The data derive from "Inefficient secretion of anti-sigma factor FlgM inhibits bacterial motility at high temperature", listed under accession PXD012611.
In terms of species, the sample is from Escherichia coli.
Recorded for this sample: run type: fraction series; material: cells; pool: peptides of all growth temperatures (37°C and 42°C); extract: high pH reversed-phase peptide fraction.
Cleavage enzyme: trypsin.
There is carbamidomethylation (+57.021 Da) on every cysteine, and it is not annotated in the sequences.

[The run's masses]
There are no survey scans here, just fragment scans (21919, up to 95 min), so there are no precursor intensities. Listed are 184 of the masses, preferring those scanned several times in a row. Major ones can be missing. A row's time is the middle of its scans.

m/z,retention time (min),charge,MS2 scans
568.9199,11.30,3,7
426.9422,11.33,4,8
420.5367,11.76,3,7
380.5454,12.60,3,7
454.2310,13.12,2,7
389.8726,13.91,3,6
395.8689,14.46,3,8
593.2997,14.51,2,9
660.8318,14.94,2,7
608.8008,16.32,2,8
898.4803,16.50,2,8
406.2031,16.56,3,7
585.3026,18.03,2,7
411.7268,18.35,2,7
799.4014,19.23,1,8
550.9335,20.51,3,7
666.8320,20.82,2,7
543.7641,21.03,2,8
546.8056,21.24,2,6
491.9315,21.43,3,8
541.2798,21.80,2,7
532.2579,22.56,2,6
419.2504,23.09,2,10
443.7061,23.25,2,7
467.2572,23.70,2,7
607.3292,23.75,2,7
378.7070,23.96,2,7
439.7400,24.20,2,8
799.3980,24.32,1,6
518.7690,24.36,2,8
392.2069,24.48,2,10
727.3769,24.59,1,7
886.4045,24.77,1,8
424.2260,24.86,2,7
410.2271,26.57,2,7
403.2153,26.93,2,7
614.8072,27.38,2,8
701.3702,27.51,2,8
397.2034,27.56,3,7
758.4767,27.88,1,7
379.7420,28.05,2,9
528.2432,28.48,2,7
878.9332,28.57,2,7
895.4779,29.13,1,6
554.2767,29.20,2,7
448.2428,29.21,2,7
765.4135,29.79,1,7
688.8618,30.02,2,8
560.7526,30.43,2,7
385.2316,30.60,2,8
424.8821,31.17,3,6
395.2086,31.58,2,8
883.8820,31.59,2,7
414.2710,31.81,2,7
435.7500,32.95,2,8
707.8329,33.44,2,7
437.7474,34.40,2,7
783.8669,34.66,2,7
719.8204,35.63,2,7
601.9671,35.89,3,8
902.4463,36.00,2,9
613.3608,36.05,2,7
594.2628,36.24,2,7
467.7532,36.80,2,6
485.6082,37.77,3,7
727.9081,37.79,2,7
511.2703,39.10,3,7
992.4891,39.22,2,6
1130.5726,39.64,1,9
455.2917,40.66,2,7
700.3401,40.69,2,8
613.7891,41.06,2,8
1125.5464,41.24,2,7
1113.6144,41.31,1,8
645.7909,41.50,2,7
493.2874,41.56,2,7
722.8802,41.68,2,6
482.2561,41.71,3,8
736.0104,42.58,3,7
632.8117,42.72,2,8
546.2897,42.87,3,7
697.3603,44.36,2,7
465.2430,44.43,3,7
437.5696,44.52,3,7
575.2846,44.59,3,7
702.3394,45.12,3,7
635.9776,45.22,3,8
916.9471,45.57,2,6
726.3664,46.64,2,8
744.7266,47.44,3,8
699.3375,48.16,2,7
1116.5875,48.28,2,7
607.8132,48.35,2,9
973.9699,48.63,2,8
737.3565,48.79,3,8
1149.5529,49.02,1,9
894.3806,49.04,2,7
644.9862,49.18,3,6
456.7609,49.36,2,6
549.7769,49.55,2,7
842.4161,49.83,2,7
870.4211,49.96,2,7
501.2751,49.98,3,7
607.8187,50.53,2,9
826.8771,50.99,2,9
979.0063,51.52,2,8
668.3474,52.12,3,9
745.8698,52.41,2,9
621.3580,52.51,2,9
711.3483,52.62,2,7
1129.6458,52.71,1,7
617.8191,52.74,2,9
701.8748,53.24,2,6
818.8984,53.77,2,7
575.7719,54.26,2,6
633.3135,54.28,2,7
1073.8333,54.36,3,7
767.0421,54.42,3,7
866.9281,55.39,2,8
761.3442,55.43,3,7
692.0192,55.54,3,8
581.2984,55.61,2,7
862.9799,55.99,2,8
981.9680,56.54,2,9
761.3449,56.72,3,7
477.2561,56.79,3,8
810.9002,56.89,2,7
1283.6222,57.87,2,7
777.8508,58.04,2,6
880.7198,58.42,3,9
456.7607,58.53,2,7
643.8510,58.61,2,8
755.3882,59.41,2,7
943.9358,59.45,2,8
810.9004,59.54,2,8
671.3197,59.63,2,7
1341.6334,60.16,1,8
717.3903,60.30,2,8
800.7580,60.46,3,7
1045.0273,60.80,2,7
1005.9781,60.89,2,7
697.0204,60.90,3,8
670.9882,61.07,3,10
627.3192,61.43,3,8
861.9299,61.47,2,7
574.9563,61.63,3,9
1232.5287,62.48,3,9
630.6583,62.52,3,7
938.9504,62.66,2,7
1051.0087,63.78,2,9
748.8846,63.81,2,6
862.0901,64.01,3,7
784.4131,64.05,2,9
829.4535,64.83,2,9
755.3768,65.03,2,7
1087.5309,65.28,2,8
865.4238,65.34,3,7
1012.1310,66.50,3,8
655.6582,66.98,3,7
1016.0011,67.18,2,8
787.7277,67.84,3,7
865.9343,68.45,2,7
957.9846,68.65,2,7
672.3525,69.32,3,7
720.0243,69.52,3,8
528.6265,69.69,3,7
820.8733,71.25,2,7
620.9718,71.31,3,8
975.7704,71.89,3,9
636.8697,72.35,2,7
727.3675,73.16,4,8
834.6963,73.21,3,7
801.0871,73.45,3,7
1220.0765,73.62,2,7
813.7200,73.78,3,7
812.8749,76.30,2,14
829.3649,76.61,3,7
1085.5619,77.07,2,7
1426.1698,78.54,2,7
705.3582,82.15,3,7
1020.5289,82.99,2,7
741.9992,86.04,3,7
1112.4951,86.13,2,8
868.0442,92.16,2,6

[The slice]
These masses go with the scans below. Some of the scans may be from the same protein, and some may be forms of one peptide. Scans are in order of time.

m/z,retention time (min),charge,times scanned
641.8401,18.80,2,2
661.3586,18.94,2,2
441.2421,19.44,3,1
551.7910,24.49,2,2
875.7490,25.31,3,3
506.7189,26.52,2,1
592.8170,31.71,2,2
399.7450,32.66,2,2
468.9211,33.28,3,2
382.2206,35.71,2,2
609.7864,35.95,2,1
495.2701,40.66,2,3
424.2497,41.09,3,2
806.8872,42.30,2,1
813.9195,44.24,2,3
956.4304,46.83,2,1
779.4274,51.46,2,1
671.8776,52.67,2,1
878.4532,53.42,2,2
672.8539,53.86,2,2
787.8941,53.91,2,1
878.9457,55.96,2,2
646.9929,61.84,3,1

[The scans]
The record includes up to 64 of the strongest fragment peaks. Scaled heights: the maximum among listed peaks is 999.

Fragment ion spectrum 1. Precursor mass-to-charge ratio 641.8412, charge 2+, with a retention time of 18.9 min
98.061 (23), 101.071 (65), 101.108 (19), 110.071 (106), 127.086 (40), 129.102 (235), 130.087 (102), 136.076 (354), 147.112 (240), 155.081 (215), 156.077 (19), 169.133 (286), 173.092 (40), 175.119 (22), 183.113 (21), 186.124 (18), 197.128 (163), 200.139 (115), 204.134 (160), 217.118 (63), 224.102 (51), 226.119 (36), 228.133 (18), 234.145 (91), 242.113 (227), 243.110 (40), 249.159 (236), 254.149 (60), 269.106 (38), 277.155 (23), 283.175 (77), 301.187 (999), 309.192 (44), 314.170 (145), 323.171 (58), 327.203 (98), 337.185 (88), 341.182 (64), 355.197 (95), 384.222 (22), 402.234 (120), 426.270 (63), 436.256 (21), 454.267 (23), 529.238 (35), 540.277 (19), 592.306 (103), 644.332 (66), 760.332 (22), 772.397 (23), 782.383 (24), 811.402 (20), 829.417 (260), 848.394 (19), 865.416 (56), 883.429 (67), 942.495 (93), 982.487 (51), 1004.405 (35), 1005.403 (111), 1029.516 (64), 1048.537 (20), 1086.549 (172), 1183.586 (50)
Rank 1: VPGSIGQNQTPGK
Confidence in the match: very strong, 99%
Alternatives: none in contention
From: Large ribosomal subunit protein uL3 (rplC, P60440)
Assigned peaks:
m/z 301.187: y3
m/z 169.133: a2
m/z 829.417: y8
m/z 147.112: y1
m/z 129.102: y1-H2O
m/z 242.113: int(PGS)
m/z 155.081: int(PG)
m/z 1086.549: y11
m/z 197.128: b2
m/z 204.134: y2
m/z 402.234: y4
m/z 592.306: y12^2+
m/z 130.087: y1-NH3
m/z 355.197: int(PGSI)
m/z 942.495: y9
m/z 283.175: y3-H2O
m/z 644.332: y6
m/z 101.071: imm Q
m/z 341.182: b4
m/z 426.270: a5
m/z 254.149: b3
m/z 323.171: b4-H2O
m/z 982.487: b10
m/z 224.102: int(PGS-H2O)
m/z 243.110: int(QN)
m/z 127.086: int(PG-CO)
m/z 772.397: y7
m/z 454.267: b5
m/z 384.222: y4-H2O
m/z 436.256: b5-H2O
m/z 811.402: y8-H2O
m/z 101.108: imm K
m/z 540.277: int(PGSIGQ)
m/z 186.124: y2-H2O

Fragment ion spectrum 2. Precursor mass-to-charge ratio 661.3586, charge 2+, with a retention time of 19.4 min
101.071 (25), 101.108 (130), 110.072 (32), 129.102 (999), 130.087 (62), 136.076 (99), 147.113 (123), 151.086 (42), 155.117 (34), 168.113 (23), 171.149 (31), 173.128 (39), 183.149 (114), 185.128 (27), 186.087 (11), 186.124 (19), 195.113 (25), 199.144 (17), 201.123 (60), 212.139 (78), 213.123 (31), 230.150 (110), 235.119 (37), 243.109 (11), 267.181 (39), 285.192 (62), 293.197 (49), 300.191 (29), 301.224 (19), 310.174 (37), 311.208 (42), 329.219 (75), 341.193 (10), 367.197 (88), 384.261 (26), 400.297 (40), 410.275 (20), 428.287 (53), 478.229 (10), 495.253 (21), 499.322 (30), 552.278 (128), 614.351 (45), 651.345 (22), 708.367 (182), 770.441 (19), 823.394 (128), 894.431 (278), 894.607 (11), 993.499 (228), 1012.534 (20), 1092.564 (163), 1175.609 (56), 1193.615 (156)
Rank 1: KTVVADGVGQGYK
Confidence in the match: very strong, 99%
Alternatives: none in contention
From: UPF0325 protein YaeH (yaeH, P62769)
Assigned peaks:
m/z 129.102: y1-H2O
m/z 894.431: y9
m/z 993.499: y10
m/z 708.367: y7
m/z 1092.564: y11
m/z 1193.615: y12
m/z 101.108: a1
m/z 552.278: y5
m/z 823.394: y8
m/z 147.113: y1
m/z 230.150: b2
m/z 136.076: imm Y
m/z 367.197: y3
m/z 212.139: b2-H2O
m/z 329.219: b3
m/z 130.087: y1-NH3
m/z 201.123: int(TV)
m/z 1175.609: b12
m/z 428.287: b4
m/z 614.351: b6
m/z 311.208: b3-H2O
m/z 173.128: int(TV-CO)
m/z 310.174: y2
m/z 171.149: int(VV-CO)
m/z 213.123: b2-NH3
m/z 499.322: b5
m/z 300.191: int(TVV)
m/z 101.071: imm Q
m/z 651.345: y6
m/z 495.253: y4
m/z 410.275: b4-H2O
m/z 1012.534: b11
m/z 301.224: a3
m/z 770.441: b8
m/z 199.144: int(VV)
m/z 186.087: int(GQ)
m/z 243.109: int(GQG)
m/z 478.229: y4-NH3

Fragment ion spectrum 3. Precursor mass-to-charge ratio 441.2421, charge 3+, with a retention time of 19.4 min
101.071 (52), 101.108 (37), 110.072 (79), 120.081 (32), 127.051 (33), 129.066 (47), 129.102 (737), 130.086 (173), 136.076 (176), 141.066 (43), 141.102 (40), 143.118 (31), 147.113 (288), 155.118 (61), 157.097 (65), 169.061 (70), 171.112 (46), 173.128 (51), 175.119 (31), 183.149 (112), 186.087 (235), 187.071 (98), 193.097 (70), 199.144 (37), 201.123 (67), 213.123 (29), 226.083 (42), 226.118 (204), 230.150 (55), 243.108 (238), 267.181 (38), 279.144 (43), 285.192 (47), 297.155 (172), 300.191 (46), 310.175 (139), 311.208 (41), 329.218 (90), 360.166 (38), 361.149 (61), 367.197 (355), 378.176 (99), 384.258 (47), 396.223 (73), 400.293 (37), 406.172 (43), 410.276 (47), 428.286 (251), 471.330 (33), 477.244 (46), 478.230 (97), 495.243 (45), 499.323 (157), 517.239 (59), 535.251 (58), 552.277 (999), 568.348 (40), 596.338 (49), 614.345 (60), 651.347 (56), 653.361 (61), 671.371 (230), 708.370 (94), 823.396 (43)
Same neutral mass as scan 2, in a different charge state and at about the same time. Recurring here: scan 2's b6, y1, y2, y3, y5, y6, y7 and y8.
Rank 1: KTVVADGVGQGYK
Confidence in the match: very strong, 99%
Alternatives: none in contention
From: UPF0325 protein YaeH (yaeH, P62769)
Assigned peaks:
m/z 552.277: y5
m/z 129.102: y1-H2O
m/z 367.197: y3
m/z 147.113: y1
m/z 428.286: b4
m/z 243.108: int(GQG)
m/z 186.087: int(GQ)
m/z 671.371: b7
m/z 136.076: imm Y
m/z 130.086: y1-NH3
m/z 499.323: b5
m/z 310.175: y2
m/z 187.071: int(AD)
m/z 478.230: y4-NH3
m/z 708.370: y7
m/z 329.218: b3
m/z 201.123: int(TV)
m/z 157.097: int(GV)
m/z 653.361: b7-H2O
m/z 614.345: b6
m/z 535.251: y5-NH3
m/z 651.347: y6
m/z 230.150: b2
m/z 101.071: imm Q
m/z 173.128: int(TV-CO)
m/z 596.338: b6-H2O
m/z 410.276: b4-H2O
m/z 171.112: int(VA)
m/z 300.191: int(TVV)
m/z 477.244: y4-H2O
m/z 406.172: int(GQGY)
m/z 823.396: y8
m/z 311.208: b3-H2O
m/z 199.144: int(VV)
m/z 101.108: a1
m/z 400.293: a4
m/z 471.330: a5
m/z 143.118: int(VA-CO)
m/z 213.123: b2-NH3

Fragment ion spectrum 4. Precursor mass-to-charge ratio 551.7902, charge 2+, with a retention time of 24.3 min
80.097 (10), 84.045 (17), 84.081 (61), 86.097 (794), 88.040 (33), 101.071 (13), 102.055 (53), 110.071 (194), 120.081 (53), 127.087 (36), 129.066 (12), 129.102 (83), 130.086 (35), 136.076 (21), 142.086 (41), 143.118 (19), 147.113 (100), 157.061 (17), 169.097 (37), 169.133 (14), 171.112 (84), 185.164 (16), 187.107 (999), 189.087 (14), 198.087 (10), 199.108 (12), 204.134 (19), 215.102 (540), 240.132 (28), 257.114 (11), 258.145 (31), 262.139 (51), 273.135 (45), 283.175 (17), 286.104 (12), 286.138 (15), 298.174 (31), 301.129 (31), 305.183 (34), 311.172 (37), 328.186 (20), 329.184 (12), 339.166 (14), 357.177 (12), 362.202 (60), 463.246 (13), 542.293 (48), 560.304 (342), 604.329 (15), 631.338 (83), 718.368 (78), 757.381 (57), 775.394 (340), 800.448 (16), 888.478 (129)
Rank 1: DVLGSAPTGTGK
Confidence in the match: very strong, 99%
Alternatives: none in contention
From: ATP-dependent RNA helicase SrmB (srmB, P21507)
Assigned peaks:
m/z 187.107: a2
m/z 86.097: imm L/I
m/z 215.102: b2
m/z 560.304: y6
m/z 775.394: y9
m/z 888.478: y10
m/z 147.113: y1
m/z 171.112: int(LG)
m/z 129.102: y1-H2O
m/z 631.338: y7
m/z 718.368: y8
m/z 84.081: imm K-NH3
m/z 362.202: y4
m/z 757.381: y9-H2O
m/z 542.293: y6-H2O
m/z 169.097: int(AP)
m/z 130.086: y1-NH3
m/z 305.183: y3
m/z 88.040: a1
m/z 258.145: int(LGS)
m/z 240.132: int(LGS-H2O)
m/z 328.186: b3
m/z 143.118: int(LG-CO)
m/z 204.134: y2
m/z 463.246: y5
m/z 329.184: int(LGSA)
m/z 199.108: int(PT)
m/z 357.177: int(SAPT)

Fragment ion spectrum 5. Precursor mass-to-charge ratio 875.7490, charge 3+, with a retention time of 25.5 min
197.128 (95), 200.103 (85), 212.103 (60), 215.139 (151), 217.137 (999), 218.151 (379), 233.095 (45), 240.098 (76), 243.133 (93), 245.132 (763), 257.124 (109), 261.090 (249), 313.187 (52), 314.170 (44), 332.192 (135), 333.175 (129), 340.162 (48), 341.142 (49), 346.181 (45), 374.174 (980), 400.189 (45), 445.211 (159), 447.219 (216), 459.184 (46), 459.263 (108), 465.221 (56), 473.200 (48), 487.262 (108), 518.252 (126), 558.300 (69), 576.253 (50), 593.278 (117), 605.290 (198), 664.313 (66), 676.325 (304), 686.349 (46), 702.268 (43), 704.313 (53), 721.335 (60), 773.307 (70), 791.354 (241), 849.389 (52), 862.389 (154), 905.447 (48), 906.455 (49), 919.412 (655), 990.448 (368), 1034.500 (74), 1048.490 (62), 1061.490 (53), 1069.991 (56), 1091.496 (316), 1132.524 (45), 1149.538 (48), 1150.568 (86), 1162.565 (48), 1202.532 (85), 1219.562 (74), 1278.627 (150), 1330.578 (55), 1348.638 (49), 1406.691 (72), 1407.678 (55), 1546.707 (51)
Rank 1: unknown
Seems to contain ions of: LMEIAQQQHAQQQTAGADASANNAK, charge 3, m/z 875.42; its peaks: y2 218.151, b2 245.132, y3 332.192, b3 374.174, b4 487.262, b10 1150.568, b11 1278.627, b12 1406.691

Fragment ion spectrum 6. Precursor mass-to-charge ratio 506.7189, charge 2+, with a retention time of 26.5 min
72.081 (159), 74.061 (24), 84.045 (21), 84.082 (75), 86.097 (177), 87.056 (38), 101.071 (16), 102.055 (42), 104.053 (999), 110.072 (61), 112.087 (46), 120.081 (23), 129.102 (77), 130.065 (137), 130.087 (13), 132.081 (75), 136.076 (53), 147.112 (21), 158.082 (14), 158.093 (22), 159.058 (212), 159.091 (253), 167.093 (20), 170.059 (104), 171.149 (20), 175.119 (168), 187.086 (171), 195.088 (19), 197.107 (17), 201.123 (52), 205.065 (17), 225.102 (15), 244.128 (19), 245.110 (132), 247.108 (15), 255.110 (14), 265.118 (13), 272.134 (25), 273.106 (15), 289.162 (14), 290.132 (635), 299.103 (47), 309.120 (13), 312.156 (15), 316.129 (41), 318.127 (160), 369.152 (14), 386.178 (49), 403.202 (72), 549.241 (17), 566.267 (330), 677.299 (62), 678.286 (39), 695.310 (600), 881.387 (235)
Rank 1: MWEYNNR
Confidence in the match: very strong, 99%
Alternatives: none in contention
From: Putative acyl-CoA thioester hydrolase YbhC (ybhC, P46130)
Assigned peaks:
m/z 104.053: imm M
m/z 290.132: a2
m/z 695.310: y5
m/z 566.267: y4
m/z 159.091: imm W
m/z 881.387: y6
m/z 175.119: y1
m/z 318.127: b2
m/z 403.202: y3
m/z 677.299: y5-H2O
m/z 136.076: imm Y
m/z 386.178: y3-NH3
m/z 112.087: imm R-NH3
m/z 102.055: imm E
m/z 316.129: int(WE)
m/z 678.286: y5-NH3
m/z 87.056: imm N
m/z 272.134: y2-NH3
m/z 158.093: y1-NH3
m/z 84.045: imm E-H2O
m/z 549.241: y4-NH3
m/z 289.162: y2

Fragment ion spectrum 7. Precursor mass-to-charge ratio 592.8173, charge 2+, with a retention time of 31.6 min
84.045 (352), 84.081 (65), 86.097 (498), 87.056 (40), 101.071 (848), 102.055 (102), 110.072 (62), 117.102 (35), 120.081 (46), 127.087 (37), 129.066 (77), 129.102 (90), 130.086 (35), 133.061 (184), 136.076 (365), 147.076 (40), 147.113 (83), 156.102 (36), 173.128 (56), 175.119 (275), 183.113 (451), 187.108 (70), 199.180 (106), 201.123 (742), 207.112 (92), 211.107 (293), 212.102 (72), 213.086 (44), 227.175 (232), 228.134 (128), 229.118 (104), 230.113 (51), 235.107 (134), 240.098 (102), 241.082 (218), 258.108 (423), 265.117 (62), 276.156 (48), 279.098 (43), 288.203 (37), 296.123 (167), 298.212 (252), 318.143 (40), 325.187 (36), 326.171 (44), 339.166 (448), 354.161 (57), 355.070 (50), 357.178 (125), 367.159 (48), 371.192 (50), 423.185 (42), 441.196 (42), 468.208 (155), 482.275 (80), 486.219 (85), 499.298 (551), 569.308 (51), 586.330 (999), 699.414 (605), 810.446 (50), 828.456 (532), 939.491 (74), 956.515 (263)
Rank 1: EVQEISPNLR
Confidence in the match: very strong, 99%
Alternatives: none in contention
From: UPF0325 protein YaeH (yaeH, P62769)
Assigned peaks:
m/z 586.330: y5
m/z 101.071: imm Q
m/z 201.123: a2
m/z 699.414: y6
m/z 499.298: y4
m/z 828.456: y7
m/z 86.097: imm L/I
m/z 339.166: b3-H2O
m/z 258.108: int(QE)
m/z 84.045: imm E-H2O
m/z 211.107: b2-H2O
m/z 175.119: y1
m/z 956.515: y8
m/z 468.208: b4-H2O
m/z 228.134: int(VQ)
m/z 357.178: b3
m/z 229.118: b2
m/z 240.098: int(QE-H2O)
m/z 102.055: a1
m/z 486.219: b4
m/z 482.275: y4-NH3
m/z 939.491: y8-NH3
m/z 212.102: int(PN)
m/z 230.113: int(QE-CO)
m/z 569.308: y5-NH3
m/z 371.192: int(QEI)
m/z 810.446: y7-H2O
m/z 87.056: imm N
m/z 288.203: y2
m/z 325.187: int(PNL)

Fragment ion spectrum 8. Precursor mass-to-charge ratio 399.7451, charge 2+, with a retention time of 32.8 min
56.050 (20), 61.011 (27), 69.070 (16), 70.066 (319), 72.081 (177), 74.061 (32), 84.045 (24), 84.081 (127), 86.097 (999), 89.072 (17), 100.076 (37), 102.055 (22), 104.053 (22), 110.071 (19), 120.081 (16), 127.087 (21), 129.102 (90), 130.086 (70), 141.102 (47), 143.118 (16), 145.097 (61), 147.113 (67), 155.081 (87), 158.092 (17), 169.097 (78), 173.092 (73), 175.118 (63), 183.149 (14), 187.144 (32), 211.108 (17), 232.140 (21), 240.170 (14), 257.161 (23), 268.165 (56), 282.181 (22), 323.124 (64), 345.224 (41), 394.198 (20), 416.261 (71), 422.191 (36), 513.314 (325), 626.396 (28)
Rank 1: ATLPAIGR
Confidence in the match: very strong, 99%
Alternatives: none in contention
From: Lipid A biosynthesis myristoyltransferase (lpxM, P24205)
Assigned peaks:
m/z 86.097: imm L/I
m/z 513.314: y5
m/z 70.066: imm P
m/z 155.081: b2-H2O
m/z 169.097: int(PA)
m/z 173.092: b2
m/z 416.261: y4
m/z 175.118: y1
m/z 145.097: a2
m/z 268.165: b3-H2O
m/z 141.102: int(PA-CO)
m/z 345.224: y3
m/z 74.061: imm T
m/z 626.396: y6
m/z 257.161: y5^2+
m/z 282.181: int(LPA)
m/z 232.140: y2
m/z 158.092: y1-NH3

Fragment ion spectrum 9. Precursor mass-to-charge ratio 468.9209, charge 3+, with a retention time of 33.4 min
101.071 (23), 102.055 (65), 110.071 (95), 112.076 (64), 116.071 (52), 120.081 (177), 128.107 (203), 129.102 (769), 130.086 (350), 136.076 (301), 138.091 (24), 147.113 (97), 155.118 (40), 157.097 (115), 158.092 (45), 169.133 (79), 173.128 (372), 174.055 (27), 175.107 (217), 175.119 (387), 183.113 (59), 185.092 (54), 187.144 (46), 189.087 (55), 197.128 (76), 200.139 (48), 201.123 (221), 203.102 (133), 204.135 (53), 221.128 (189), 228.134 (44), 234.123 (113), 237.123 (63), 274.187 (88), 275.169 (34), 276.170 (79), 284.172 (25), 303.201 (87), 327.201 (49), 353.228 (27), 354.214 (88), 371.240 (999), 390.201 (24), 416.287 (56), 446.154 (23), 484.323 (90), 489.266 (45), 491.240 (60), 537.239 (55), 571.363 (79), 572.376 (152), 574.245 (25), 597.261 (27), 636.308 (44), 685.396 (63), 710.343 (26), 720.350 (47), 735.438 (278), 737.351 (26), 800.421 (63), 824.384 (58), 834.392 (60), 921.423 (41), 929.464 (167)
Rank 1: VTFKEDNSLPVR
Confidence in the match: very strong, 99%
Alternatives: none in contention
From: Alkyl hydroperoxide reductase subunit F (ahpF, P35340)
Assigned peaks:
m/z 371.240: y3
m/z 175.119: y1
m/z 173.128: a2
m/z 201.123: b2
m/z 120.081: imm F
m/z 929.464: y8
m/z 484.323: y4
m/z 274.187: y2
m/z 354.214: y3-NH3
m/z 571.363: y5
m/z 102.055: imm E
m/z 800.421: y7
m/z 685.396: y6
m/z 834.392: b7
m/z 183.113: b2-H2O
m/z 720.350: b6
m/z 158.092: y1-NH3
m/z 921.423: b8
m/z 353.228: y3-H2O

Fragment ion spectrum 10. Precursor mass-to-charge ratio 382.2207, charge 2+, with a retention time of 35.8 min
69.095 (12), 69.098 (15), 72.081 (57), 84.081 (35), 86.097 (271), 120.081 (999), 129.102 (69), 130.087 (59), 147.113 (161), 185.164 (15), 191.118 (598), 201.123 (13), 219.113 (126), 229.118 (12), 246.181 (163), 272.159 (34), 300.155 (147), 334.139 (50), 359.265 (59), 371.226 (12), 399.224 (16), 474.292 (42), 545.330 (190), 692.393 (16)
Rank 1: AFADIVK
Confidence in the match: very strong, 99%
Alternatives: none in contention
From: Fumarate hydratase class II (fumC, P05042)
Assigned peaks:
m/z 120.081: imm F
m/z 191.118: a2
m/z 86.097: imm L/I
m/z 545.330: y5
m/z 246.181: y2
m/z 147.113: y1
m/z 300.155: int(ADI)
m/z 219.113: b2
m/z 129.102: y1-H2O
m/z 359.265: y3
m/z 130.087: y1-NH3
m/z 72.081: imm V
m/z 334.139: int(FAD)
m/z 474.292: y4
m/z 84.081: imm K-NH3
m/z 692.393: y6
m/z 399.224: int(ADIV)
m/z 201.123: int(DI-CO)
m/z 229.118: int(DI)

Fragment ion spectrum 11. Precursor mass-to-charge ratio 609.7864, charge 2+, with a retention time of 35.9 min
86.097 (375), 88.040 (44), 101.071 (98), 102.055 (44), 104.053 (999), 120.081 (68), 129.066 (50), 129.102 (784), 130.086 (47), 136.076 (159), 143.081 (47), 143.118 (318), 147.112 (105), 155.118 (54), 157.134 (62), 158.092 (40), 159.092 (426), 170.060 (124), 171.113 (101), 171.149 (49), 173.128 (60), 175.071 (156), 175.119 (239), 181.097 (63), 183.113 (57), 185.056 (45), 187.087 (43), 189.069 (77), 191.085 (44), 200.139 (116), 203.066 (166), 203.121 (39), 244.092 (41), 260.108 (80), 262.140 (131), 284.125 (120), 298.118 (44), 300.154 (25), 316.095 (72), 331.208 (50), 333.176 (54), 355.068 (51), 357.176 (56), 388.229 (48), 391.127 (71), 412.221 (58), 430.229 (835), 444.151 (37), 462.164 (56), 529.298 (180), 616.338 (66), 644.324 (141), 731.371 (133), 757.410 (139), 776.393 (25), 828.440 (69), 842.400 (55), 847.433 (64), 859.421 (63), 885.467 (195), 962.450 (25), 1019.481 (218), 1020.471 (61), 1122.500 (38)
Rank 1: DSMGAIDVPADK
Confidence in the match: very strong, 99%
Alternatives: none in contention
From: Fumarate hydratase class II (fumC, P05042)
Assigned peaks:
m/z 104.053: imm M
m/z 430.229: y4
m/z 129.102: y1-H2O
m/z 86.097: imm L/I
m/z 885.467: y9
m/z 529.298: y5
m/z 203.066: b2
m/z 175.071: a2
m/z 644.324: y6
m/z 757.410: y7
m/z 262.140: y2
m/z 284.125: int(PAD)
m/z 147.112: y1
m/z 101.071: int(GA-CO)
m/z 260.108: int(MGA)
m/z 189.069: int(MG)
m/z 316.095: b3-H2O
m/z 391.127: b4
m/z 828.440: y8
m/z 412.221: y4-H2O
m/z 462.164: b5
m/z 357.176: int(GAID)
m/z 333.176: y3
m/z 129.066: int(GA)
m/z 130.086: y1-NH3
m/z 185.056: b2-H2O
m/z 88.040: a1
m/z 444.151: b5-H2O
m/z 300.154: int(AID)

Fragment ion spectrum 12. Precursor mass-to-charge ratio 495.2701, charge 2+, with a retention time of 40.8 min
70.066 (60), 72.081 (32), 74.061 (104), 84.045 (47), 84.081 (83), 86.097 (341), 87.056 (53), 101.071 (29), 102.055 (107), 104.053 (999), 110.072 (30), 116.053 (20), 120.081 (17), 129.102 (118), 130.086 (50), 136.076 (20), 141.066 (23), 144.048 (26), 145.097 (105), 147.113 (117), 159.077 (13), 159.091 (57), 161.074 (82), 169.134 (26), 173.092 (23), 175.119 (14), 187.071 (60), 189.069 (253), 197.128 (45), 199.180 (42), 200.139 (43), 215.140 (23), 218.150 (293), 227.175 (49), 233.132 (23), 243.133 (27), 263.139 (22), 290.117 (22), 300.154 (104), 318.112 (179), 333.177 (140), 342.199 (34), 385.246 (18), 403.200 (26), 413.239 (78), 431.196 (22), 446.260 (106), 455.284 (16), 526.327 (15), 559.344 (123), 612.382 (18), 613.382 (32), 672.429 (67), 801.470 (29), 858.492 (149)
Rank 1: MGEIIIDAK
Confidence in the match: very strong, 99%
Alternatives: none in contention
From: Alkyl hydroperoxide reductase subunit F (ahpF, P35340)
Assigned peaks:
m/z 104.053: imm M
m/z 86.097: imm L/I
m/z 218.150: y2
m/z 189.069: b2
m/z 318.112: b3
m/z 858.492: y8
m/z 333.177: y3
m/z 559.344: y5
m/z 129.102: y1-H2O
m/z 147.113: y1
m/z 102.055: imm E
m/z 446.260: y4
m/z 300.154: int(GEI)
m/z 84.081: imm K-NH3
m/z 161.074: a2
m/z 413.239: int(GEII)
m/z 672.429: y6
m/z 187.071: int(GE)
m/z 130.086: y1-NH3
m/z 227.175: int(II)
m/z 84.045: imm E-H2O
m/z 200.139: y2-H2O
m/z 199.180: int(II-CO)
m/z 342.199: int(IID)
m/z 801.470: y7
m/z 243.133: int(EI)
m/z 403.200: a4
m/z 215.140: int(EI-CO)
m/z 431.196: b4
m/z 290.117: a3
m/z 455.284: int(IIID)
m/z 159.077: int(GE-CO)

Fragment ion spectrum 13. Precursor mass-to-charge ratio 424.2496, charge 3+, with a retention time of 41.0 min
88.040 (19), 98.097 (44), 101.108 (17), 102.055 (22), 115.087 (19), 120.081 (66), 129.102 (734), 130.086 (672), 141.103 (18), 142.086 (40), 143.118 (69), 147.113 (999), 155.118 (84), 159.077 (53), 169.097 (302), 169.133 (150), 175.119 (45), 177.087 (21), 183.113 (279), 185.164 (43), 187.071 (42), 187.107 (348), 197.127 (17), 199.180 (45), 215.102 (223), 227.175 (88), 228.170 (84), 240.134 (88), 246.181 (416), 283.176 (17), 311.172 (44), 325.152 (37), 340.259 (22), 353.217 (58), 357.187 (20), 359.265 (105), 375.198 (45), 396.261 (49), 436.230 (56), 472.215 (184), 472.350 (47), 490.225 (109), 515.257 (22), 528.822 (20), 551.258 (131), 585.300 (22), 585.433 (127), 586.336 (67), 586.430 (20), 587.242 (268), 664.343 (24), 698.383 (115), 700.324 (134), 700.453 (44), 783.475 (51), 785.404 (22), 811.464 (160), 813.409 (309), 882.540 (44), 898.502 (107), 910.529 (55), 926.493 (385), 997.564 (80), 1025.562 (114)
Rank 1: VDAERN[+0.9840]LLLVK
Confidence in the match: very strong, 98%
Alternatives: none in contention
From: Large ribosomal subunit protein uL3 (rplC, P60440)
Assigned peaks:
m/z 147.113: y1
m/z 129.102: y1-H2O
m/z 130.086: y1-NH3
m/z 246.181: y2
m/z 187.107: a2
m/z 215.102: b2
m/z 472.215: int(DAER)
m/z 585.433: y5
m/z 1025.562: b9
m/z 359.265: y3
m/z 228.170: y2-H2O
m/z 997.564: a9
m/z 586.336: y10^2+
m/z 472.350: y4
m/z 700.453: y6
m/z 102.055: imm E
m/z 340.259: int(LLL)
m/z 528.822: y9^2+
m/z 357.187: int(AER)
m/z 88.040: imm D
m/z 101.108: imm K

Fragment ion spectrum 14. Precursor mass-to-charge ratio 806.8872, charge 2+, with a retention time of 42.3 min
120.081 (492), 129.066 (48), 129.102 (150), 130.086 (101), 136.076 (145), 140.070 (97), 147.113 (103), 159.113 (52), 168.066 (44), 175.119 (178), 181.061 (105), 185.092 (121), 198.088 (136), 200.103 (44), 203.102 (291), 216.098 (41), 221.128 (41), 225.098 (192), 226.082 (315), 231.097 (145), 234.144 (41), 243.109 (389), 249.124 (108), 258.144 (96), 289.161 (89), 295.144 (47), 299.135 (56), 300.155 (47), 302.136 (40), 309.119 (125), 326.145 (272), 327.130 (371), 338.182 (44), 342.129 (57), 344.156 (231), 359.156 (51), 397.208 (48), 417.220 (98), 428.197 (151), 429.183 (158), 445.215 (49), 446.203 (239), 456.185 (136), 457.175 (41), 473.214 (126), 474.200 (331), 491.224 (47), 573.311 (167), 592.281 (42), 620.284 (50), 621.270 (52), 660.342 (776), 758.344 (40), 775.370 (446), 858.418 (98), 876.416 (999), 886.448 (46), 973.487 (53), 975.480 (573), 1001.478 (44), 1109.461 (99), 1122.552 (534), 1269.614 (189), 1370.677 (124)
Rank 1: QNTFFVTN[+0.9840]SGVQNR
Confidence in the match: very strong, 99%
Alternatives: none in contention
From: Putative acyl-CoA thioester hydrolase YbhC (ybhC, P46130)
Assigned peaks:
m/z 876.416: y8
m/z 660.342: y6
m/z 975.480: y9
m/z 1122.552: y10
m/z 120.081: imm F
m/z 775.370: y7
m/z 243.109: b2
m/z 327.130: b3-NH3
m/z 474.200: b4-NH3
m/z 226.082: b2-NH3
m/z 326.145: b3-H2O
m/z 344.156: b3
m/z 225.098: b2-H2O
m/z 1269.614: y11
m/z 175.119: y1
m/z 573.311: y5
m/z 198.088: int(NT-H2O)
m/z 473.214: b4-H2O
m/z 1370.677: y12
m/z 249.124: int(TF)
m/z 417.220: y3
m/z 289.161: y2
m/z 621.270: b5-NH3
m/z 359.156: int(N[+0.9840]SGV)
m/z 620.284: b5-H2O
m/z 295.144: int(FF)
m/z 491.224: b4
m/z 216.098: int(NT)
m/z 221.128: int(TF-CO)
m/z 758.344: y7-NH3

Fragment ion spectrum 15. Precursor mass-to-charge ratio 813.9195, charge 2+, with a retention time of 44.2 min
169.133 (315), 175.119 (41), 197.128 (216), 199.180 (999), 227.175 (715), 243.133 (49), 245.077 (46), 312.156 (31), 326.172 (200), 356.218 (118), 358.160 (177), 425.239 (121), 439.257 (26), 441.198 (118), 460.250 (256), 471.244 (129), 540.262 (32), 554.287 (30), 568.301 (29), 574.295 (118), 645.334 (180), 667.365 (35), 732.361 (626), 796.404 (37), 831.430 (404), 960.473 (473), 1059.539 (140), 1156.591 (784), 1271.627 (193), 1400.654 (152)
Rank 1: LLEDPVEVSANPSTR
Confidence in the match: very strong, 99%
Alternatives: none in contention
From: ATP-dependent RNA helicase SrmB (srmB, P21507)
Assigned peaks:
m/z 199.180: a2
m/z 1156.591: y11
m/z 227.175: b2
m/z 732.361: y7
m/z 960.473: y9
m/z 831.430: y8
m/z 169.133: int(PV-CO)
m/z 460.250: y4
m/z 197.128: int(PV)
m/z 326.172: int(PVE)
m/z 1271.627: y12
m/z 645.334: y6
m/z 358.160: int(LED)
m/z 1400.654: y13
m/z 1059.539: y10
m/z 471.244: b4
m/z 425.239: int(PVEV)
m/z 441.198: int(EDPV)
m/z 574.295: y5
m/z 356.218: b3
m/z 243.133: int(LE)
m/z 245.077: int(ED)
m/z 175.119: y1
m/z 796.404: b7
m/z 667.365: b6
m/z 312.156: int(DPV)
m/z 568.301: b5

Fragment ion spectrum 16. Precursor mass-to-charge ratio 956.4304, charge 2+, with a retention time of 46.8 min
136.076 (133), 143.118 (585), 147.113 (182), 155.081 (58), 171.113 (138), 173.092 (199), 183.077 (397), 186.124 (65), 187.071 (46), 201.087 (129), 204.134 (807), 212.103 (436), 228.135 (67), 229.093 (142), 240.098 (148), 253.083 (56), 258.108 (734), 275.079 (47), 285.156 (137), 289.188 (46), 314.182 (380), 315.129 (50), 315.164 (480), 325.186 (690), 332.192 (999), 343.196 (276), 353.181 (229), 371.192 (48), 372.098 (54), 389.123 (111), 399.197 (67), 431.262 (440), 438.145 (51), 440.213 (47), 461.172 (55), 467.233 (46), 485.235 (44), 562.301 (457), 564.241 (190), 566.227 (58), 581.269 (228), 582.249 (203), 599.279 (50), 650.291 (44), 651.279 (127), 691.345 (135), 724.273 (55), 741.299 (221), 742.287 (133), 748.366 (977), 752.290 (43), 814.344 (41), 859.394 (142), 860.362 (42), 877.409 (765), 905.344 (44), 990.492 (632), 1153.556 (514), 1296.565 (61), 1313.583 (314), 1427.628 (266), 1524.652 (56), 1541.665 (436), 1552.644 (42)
Rank 1: EAGINNCYLEGEMVQGK
Confidence in the match: very strong, 99%
Alternatives: none in contention
From: ATP-dependent RNA helicase SrmB (srmB, P21507)
Assigned peaks:
m/z 332.192: y3
m/z 748.366: y7
m/z 204.134: y2
m/z 877.409: y8
m/z 258.108: b3
m/z 990.492: y9
m/z 143.118: int(GI-CO)
m/z 1153.556: y10
m/z 315.164: y3-NH3
m/z 562.301: y5
m/z 431.262: y4
m/z 1541.665: y13
m/z 183.077: b2-H2O
m/z 314.182: y3-H2O
m/z 1313.583: y11
m/z 343.196: a4
m/z 1427.628: y12
m/z 353.181: b4-H2O
m/z 581.269: b6-H2O
m/z 741.299: b7-H2O
m/z 582.249: b6-NH3
m/z 173.092: a2
m/z 147.113: y1
m/z 240.098: b3-H2O
m/z 229.093: int(NN)
m/z 859.394: y8-H2O
m/z 171.113: int(GI)
m/z 285.156: int(GIN)
m/z 691.345: y6
m/z 136.076: imm Y
m/z 742.287: b7-NH3
m/z 201.087: b2
m/z 389.123: int(NNC)
m/z 399.197: int(GINN)
m/z 228.135: int(IN)
m/z 186.124: y2-H2O
m/z 1296.565: y11-NH3
m/z 566.227: int(CYLE)
m/z 1524.652: y13-NH3
m/z 438.145: int(NCY)
m/z 599.279: b6
m/z 371.192: b4
m/z 275.079: int(NC)
m/z 187.071: int(EG)
m/z 485.235: b5
m/z 905.344: b8-NH3

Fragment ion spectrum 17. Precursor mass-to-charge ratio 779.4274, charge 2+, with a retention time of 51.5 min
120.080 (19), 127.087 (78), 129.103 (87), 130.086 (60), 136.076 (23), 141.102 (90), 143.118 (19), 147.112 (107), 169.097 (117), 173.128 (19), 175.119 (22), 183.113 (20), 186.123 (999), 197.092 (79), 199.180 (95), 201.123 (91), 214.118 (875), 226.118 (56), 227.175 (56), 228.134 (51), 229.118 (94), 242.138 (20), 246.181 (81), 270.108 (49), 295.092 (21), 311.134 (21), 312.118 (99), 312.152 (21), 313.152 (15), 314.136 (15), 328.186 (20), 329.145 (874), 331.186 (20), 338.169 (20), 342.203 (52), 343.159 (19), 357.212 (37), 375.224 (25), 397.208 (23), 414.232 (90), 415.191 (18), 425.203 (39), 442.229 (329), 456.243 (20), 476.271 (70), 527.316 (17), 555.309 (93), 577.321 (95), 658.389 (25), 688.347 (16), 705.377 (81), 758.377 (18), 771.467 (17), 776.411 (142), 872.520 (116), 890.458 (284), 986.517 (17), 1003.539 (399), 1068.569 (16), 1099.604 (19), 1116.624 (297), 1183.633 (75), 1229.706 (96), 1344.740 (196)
Rank 1: NVDIILNAQTTEVK
Confidence in the match: very strong, 99%
Alternatives: none in contention
From: Alkyl hydroperoxide reductase subunit F (ahpF, P35340)
Assigned peaks:
m/z 186.123: a2
m/z 214.118: b2
m/z 329.145: b3
m/z 1003.539: y9
m/z 442.229: b4
m/z 1116.624: y10
m/z 890.458: y8
m/z 1344.740: y12
m/z 776.411: y7
m/z 147.112: y1
m/z 312.118: b3-NH3
m/z 1229.706: y11
m/z 199.180: int(II-CO)
m/z 577.321: y5
m/z 229.118: int(DI)
m/z 555.309: b5
m/z 201.123: int(DI-CO)
m/z 414.232: a4
m/z 129.103: y1-H2O
m/z 246.181: y2
m/z 705.377: y6
m/z 197.092: b2-NH3
m/z 1183.633: b11
m/z 476.271: y4
m/z 130.086: y1-NH3
m/z 227.175: int(II)
m/z 342.203: int(DII)
m/z 228.134: int(LN)
m/z 425.203: b4-NH3
m/z 357.212: y3-H2O
m/z 375.224: y3
m/z 311.134: b3-H2O
m/z 328.186: int(VDI)
m/z 1099.604: y10-NH3
m/z 415.191: int(NAQT)
m/z 986.517: y9-NH3
m/z 527.316: a5
m/z 688.347: y6-NH3

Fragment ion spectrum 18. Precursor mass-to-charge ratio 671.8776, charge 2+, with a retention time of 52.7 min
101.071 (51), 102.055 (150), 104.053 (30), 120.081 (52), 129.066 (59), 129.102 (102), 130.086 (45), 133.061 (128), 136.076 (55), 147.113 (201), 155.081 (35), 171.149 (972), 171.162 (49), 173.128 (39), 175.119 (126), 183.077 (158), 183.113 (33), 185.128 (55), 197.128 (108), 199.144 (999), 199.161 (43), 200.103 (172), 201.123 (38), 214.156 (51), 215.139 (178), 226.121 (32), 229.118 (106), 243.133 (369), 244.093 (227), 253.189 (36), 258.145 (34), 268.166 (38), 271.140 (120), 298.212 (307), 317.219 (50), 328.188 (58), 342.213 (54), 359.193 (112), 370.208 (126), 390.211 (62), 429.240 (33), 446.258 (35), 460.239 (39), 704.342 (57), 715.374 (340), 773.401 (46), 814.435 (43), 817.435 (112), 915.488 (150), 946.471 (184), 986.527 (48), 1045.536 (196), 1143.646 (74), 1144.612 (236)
Rank 1: VVVVELEEEGIK
Confidence in the match: very strong, 99%
Alternatives: none in contention
From: L-Ala-D/L-Glu epimerase (ycjG, P51981)
Assigned peaks:
m/z 199.144: b2
m/z 171.149: a2
m/z 243.133: int(EL)
m/z 298.212: b3
m/z 1144.612: y10
m/z 147.113: y1
m/z 1045.536: y9
m/z 946.471: y8
m/z 215.139: int(EL-CO)
m/z 102.055: imm E
m/z 817.435: y7
m/z 229.118: int(VE)
m/z 129.102: y1-H2O
m/z 328.188: int(VVE)
m/z 704.342: y6
m/z 317.219: y3
m/z 130.086: y1-NH3
m/z 201.123: int(VE-CO)
m/z 446.258: y4
m/z 429.240: y4-NH3

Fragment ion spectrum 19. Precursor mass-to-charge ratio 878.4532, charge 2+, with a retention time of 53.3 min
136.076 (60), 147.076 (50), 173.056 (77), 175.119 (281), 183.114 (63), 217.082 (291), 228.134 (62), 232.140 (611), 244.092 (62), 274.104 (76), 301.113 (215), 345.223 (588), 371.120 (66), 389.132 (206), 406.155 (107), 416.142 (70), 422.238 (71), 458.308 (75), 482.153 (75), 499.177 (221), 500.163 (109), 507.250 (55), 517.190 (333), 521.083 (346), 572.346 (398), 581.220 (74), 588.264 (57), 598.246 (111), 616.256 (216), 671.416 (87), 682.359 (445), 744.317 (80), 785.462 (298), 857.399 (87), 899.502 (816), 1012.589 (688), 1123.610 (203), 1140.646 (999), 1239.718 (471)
Rank 1: TDGDQVQINNVNILGR
Confidence in the match: very strong, 99%
Alternatives: none in contention
From: Putative acyl-CoA thioester hydrolase YbhC (ybhC, P46130)
Assigned peaks:
m/z 1140.646: y10
m/z 899.502: y8
m/z 1012.589: y9
m/z 232.140: y2
m/z 345.223: y3
m/z 1239.718: y11
m/z 572.346: y5
m/z 517.190: b5
m/z 785.462: y7
m/z 217.082: b2
m/z 175.119: y1
m/z 499.177: b5-H2O
m/z 616.256: b6
m/z 301.113: int(GDQ)
m/z 389.132: b4
m/z 1123.610: y10-NH3
m/z 598.246: b6-H2O
m/z 500.163: b5-NH3
m/z 671.416: y6
m/z 857.399: b8
m/z 744.317: b7
m/z 173.056: int(DG)
m/z 274.104: b3
m/z 458.308: y4
m/z 416.142: int(DGDQ)
m/z 371.120: b4-H2O
m/z 244.092: int(DQ)
m/z 228.134: int(QV)
m/z 588.264: a6

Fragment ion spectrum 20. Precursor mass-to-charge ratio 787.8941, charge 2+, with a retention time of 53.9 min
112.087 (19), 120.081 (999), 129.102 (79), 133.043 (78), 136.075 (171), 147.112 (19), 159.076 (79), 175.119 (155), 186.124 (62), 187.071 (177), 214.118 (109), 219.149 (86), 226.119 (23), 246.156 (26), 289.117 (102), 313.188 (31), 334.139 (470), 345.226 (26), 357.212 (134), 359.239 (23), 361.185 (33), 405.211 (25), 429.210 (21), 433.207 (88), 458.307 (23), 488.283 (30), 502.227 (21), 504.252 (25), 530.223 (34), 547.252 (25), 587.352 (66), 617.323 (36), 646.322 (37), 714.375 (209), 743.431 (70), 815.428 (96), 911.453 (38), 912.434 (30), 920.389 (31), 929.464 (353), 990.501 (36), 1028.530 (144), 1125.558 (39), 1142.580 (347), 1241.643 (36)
Rank 1: DAFVNVNTPEELAR
Confidence in the match: very strong, 99%
Alternatives: none in contention
From: Molybdenum cofactor guanylyltransferase (mobA, P58221)
Assigned peaks:
m/z 120.081: imm F
m/z 334.139: b3
m/z 929.464: y8
m/z 1142.580: y10
m/z 714.375: y6
m/z 187.071: b2
m/z 175.119: y1
m/z 1028.530: y9
m/z 214.118: int(VN)
m/z 815.428: y7
m/z 433.207: b4
m/z 159.076: a2
m/z 186.124: int(VN-CO)
m/z 1125.558: y10-NH3
m/z 911.453: y8-H2O
m/z 646.322: b6
m/z 617.323: y5
m/z 1241.643: y11
m/z 530.223: b5-NH3
m/z 361.185: int(FVN)
m/z 313.188: int(VNV)
m/z 912.434: y8-NH3
m/z 488.283: y4
m/z 246.156: y2
m/z 547.252: b5
m/z 405.211: a4
m/z 359.239: y3
m/z 429.210: int(NVNT)
m/z 112.087: imm R-NH3
Likely interfering peptide: KVEDEDFGYCESCGVEIGIR, charge 3, m/z 788.01; its peaks: y3 345.226, b3 357.212, y4 458.307, y5 587.352, y9 990.501

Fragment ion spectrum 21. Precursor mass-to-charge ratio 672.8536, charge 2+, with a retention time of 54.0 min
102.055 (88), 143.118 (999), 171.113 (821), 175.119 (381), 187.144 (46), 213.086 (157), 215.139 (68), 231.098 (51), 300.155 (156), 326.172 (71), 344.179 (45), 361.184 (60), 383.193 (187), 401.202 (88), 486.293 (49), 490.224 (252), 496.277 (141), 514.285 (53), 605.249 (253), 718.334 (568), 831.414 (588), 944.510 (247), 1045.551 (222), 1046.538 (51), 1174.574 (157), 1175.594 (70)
Rank 1: AVETLILDEADR
Confidence in the match: very strong, 99%
Alternatives: none in contention
From: ATP-dependent RNA helicase SrmB (srmB, P21507)
Assigned peaks:
m/z 143.118: a2
m/z 171.113: b2
m/z 831.414: y7
m/z 718.334: y6
m/z 175.119: y1
m/z 605.249: y5
m/z 490.224: y4
m/z 944.510: y8
m/z 1045.551: y9
m/z 383.193: b4-H2O
m/z 213.086: int(ET-H2O)
m/z 300.155: b3
m/z 496.277: b5-H2O
m/z 102.055: imm E
m/z 401.202: b4
m/z 326.172: int(ETL-H2O)
m/z 215.139: int(TL)
m/z 361.184: y3
m/z 514.285: b5
m/z 231.098: int(ET)
m/z 486.293: a5
m/z 187.144: int(TL-CO)
m/z 344.179: int(ETL)

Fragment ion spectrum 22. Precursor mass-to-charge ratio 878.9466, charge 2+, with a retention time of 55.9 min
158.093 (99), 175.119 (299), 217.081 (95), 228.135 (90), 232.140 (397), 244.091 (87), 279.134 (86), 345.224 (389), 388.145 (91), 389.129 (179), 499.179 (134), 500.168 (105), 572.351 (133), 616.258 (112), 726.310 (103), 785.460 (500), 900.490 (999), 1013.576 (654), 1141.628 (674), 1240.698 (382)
Compared with scan 19, the neutral mass is about 0.99 Da heavier. The peaks in common include scan 19's b2, b4, b6, y1, y2, y3, y5 and y7. Shifted by that mass: scan 19's y8 to 900.490, y9 to 1013.576, y10 to 1141.628, y11 to 1240.698.
Rank 1: TDGDQVQIN[+0.9840]NVNILGR
Confidence in the match: very strong, 98%
Alternatives: none in contention
From: Putative acyl-CoA thioester hydrolase YbhC (ybhC, P46130)
Assigned peaks:
m/z 900.490: y8
m/z 1141.628: y10
m/z 1013.576: y9
m/z 785.460: y7
m/z 232.140: y2
m/z 345.224: y3
m/z 1240.698: y11
m/z 175.119: y1
m/z 389.129: b4
m/z 499.179: b5-H2O
m/z 572.351: y5
m/z 616.258: b6
m/z 726.310: b7-H2O
m/z 158.093: y1-NH3
m/z 217.081: b2
m/z 228.135: int(QV)
m/z 244.091: int(DQ)

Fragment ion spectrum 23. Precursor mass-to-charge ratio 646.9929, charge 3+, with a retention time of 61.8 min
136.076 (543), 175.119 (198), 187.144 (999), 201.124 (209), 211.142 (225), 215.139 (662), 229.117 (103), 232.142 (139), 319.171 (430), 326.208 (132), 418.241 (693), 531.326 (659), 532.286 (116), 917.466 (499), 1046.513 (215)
Rank 1: TLVTN[+0.9840]SYIEGDVDIVSGR
Confidence in the match: strong, 90%
Alternatives: none in contention
From: Putative acyl-CoA thioester hydrolase YbhC (ybhC, P46130)
Assigned peaks:
m/z 187.144: a2
m/z 418.241: y4
m/z 215.139: b2
m/z 531.326: y5
m/z 136.076: imm Y
m/z 917.466: y9
m/z 319.171: y3
m/z 1046.513: y10
m/z 201.124: int(VT)
m/z 175.119: y1
m/z 232.142: y2
m/z 229.117: int(DI)

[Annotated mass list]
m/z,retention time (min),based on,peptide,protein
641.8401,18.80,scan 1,VPGSIGQNQTPGK,rplC
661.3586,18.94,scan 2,KTVVADGVGQGYK,yaeH
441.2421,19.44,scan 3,KTVVADGVGQGYK,yaeH
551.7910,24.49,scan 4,DVLGSAPTGTGK,srmB
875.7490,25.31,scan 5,no label,-
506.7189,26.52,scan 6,MWEYNNR,ybhC
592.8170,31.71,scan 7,EVQEISPNLR,yaeH
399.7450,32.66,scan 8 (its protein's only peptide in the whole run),ATLPAIGR,lpxM (rests on one peptide)
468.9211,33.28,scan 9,VTFKEDNSLPVR,ahpF
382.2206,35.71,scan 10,AFADIVK,fumC
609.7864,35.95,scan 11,DSMGAIDVPADK,fumC
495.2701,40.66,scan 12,MGEIIIDAK,ahpF
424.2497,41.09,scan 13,VDAERN[+0.9840]LLLVK,rplC
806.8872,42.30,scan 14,QNTFFVTN[+0.9840]SGVQNR,ybhC
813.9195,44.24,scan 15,LLEDPVEVSANPSTR,srmB
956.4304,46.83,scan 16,EAGINNCYLEGEMVQGK,srmB
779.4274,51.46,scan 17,NVDIILNAQTTEVK,ahpF
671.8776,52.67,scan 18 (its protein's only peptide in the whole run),VVVVELEEEGIK,ycjG (rests on one peptide)
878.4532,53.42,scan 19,TDGDQVQINNVNILGR,ybhC
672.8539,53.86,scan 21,AVETLILDEADR,srmB
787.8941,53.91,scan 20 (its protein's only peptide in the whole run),DAFVNVNTPEELAR,mobA (rests on one peptide)
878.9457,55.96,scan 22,TDGDQVQIN[+0.9840]NVNILGR,ybhC
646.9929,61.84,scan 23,TLVTN[+0.9840]SYIEGDVDIVSGR,ybhC

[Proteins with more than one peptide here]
- Scans 1 and 13: 2 peptides of Large ribosomal subunit protein uL3 (rplC, P60440). These scans cover residues 142-154 and 180-190 of its 209 residues.
- Scans 2, 3 and 7: 2 peptides of UPF0325 protein YaeH (yaeH, P62769). These scans cover residues 55-77 of its 128 residues.
- Scans 4, 15, 16 and 21: 4 peptides of ATP-dependent RNA helicase SrmB (srmB, P21507). These scans cover residues 43-54, 150-161, 203-217 and 270-286 of its 444 residues.
- Scans 6, 14, 19, 22 and 23: 4 peptides of Putative acyl-CoA thioester hydrolase YbhC (ybhC, P46130). These scans cover residues 235-264, 273-290 and 409-415 of its 427 residues.
- Scans 9, 12 and 17: 3 peptides of Alkyl hydroperoxide reductase subunit F (ahpF, P35340). These scans cover residues 50-61, 405-418 and 467-475 of its 521 residues.
- Scans 10 and 11: 2 peptides of Fumarate hydratase class II (fumC, P05042). These scans cover residues 9-20 and 177-183 of its 467 residues.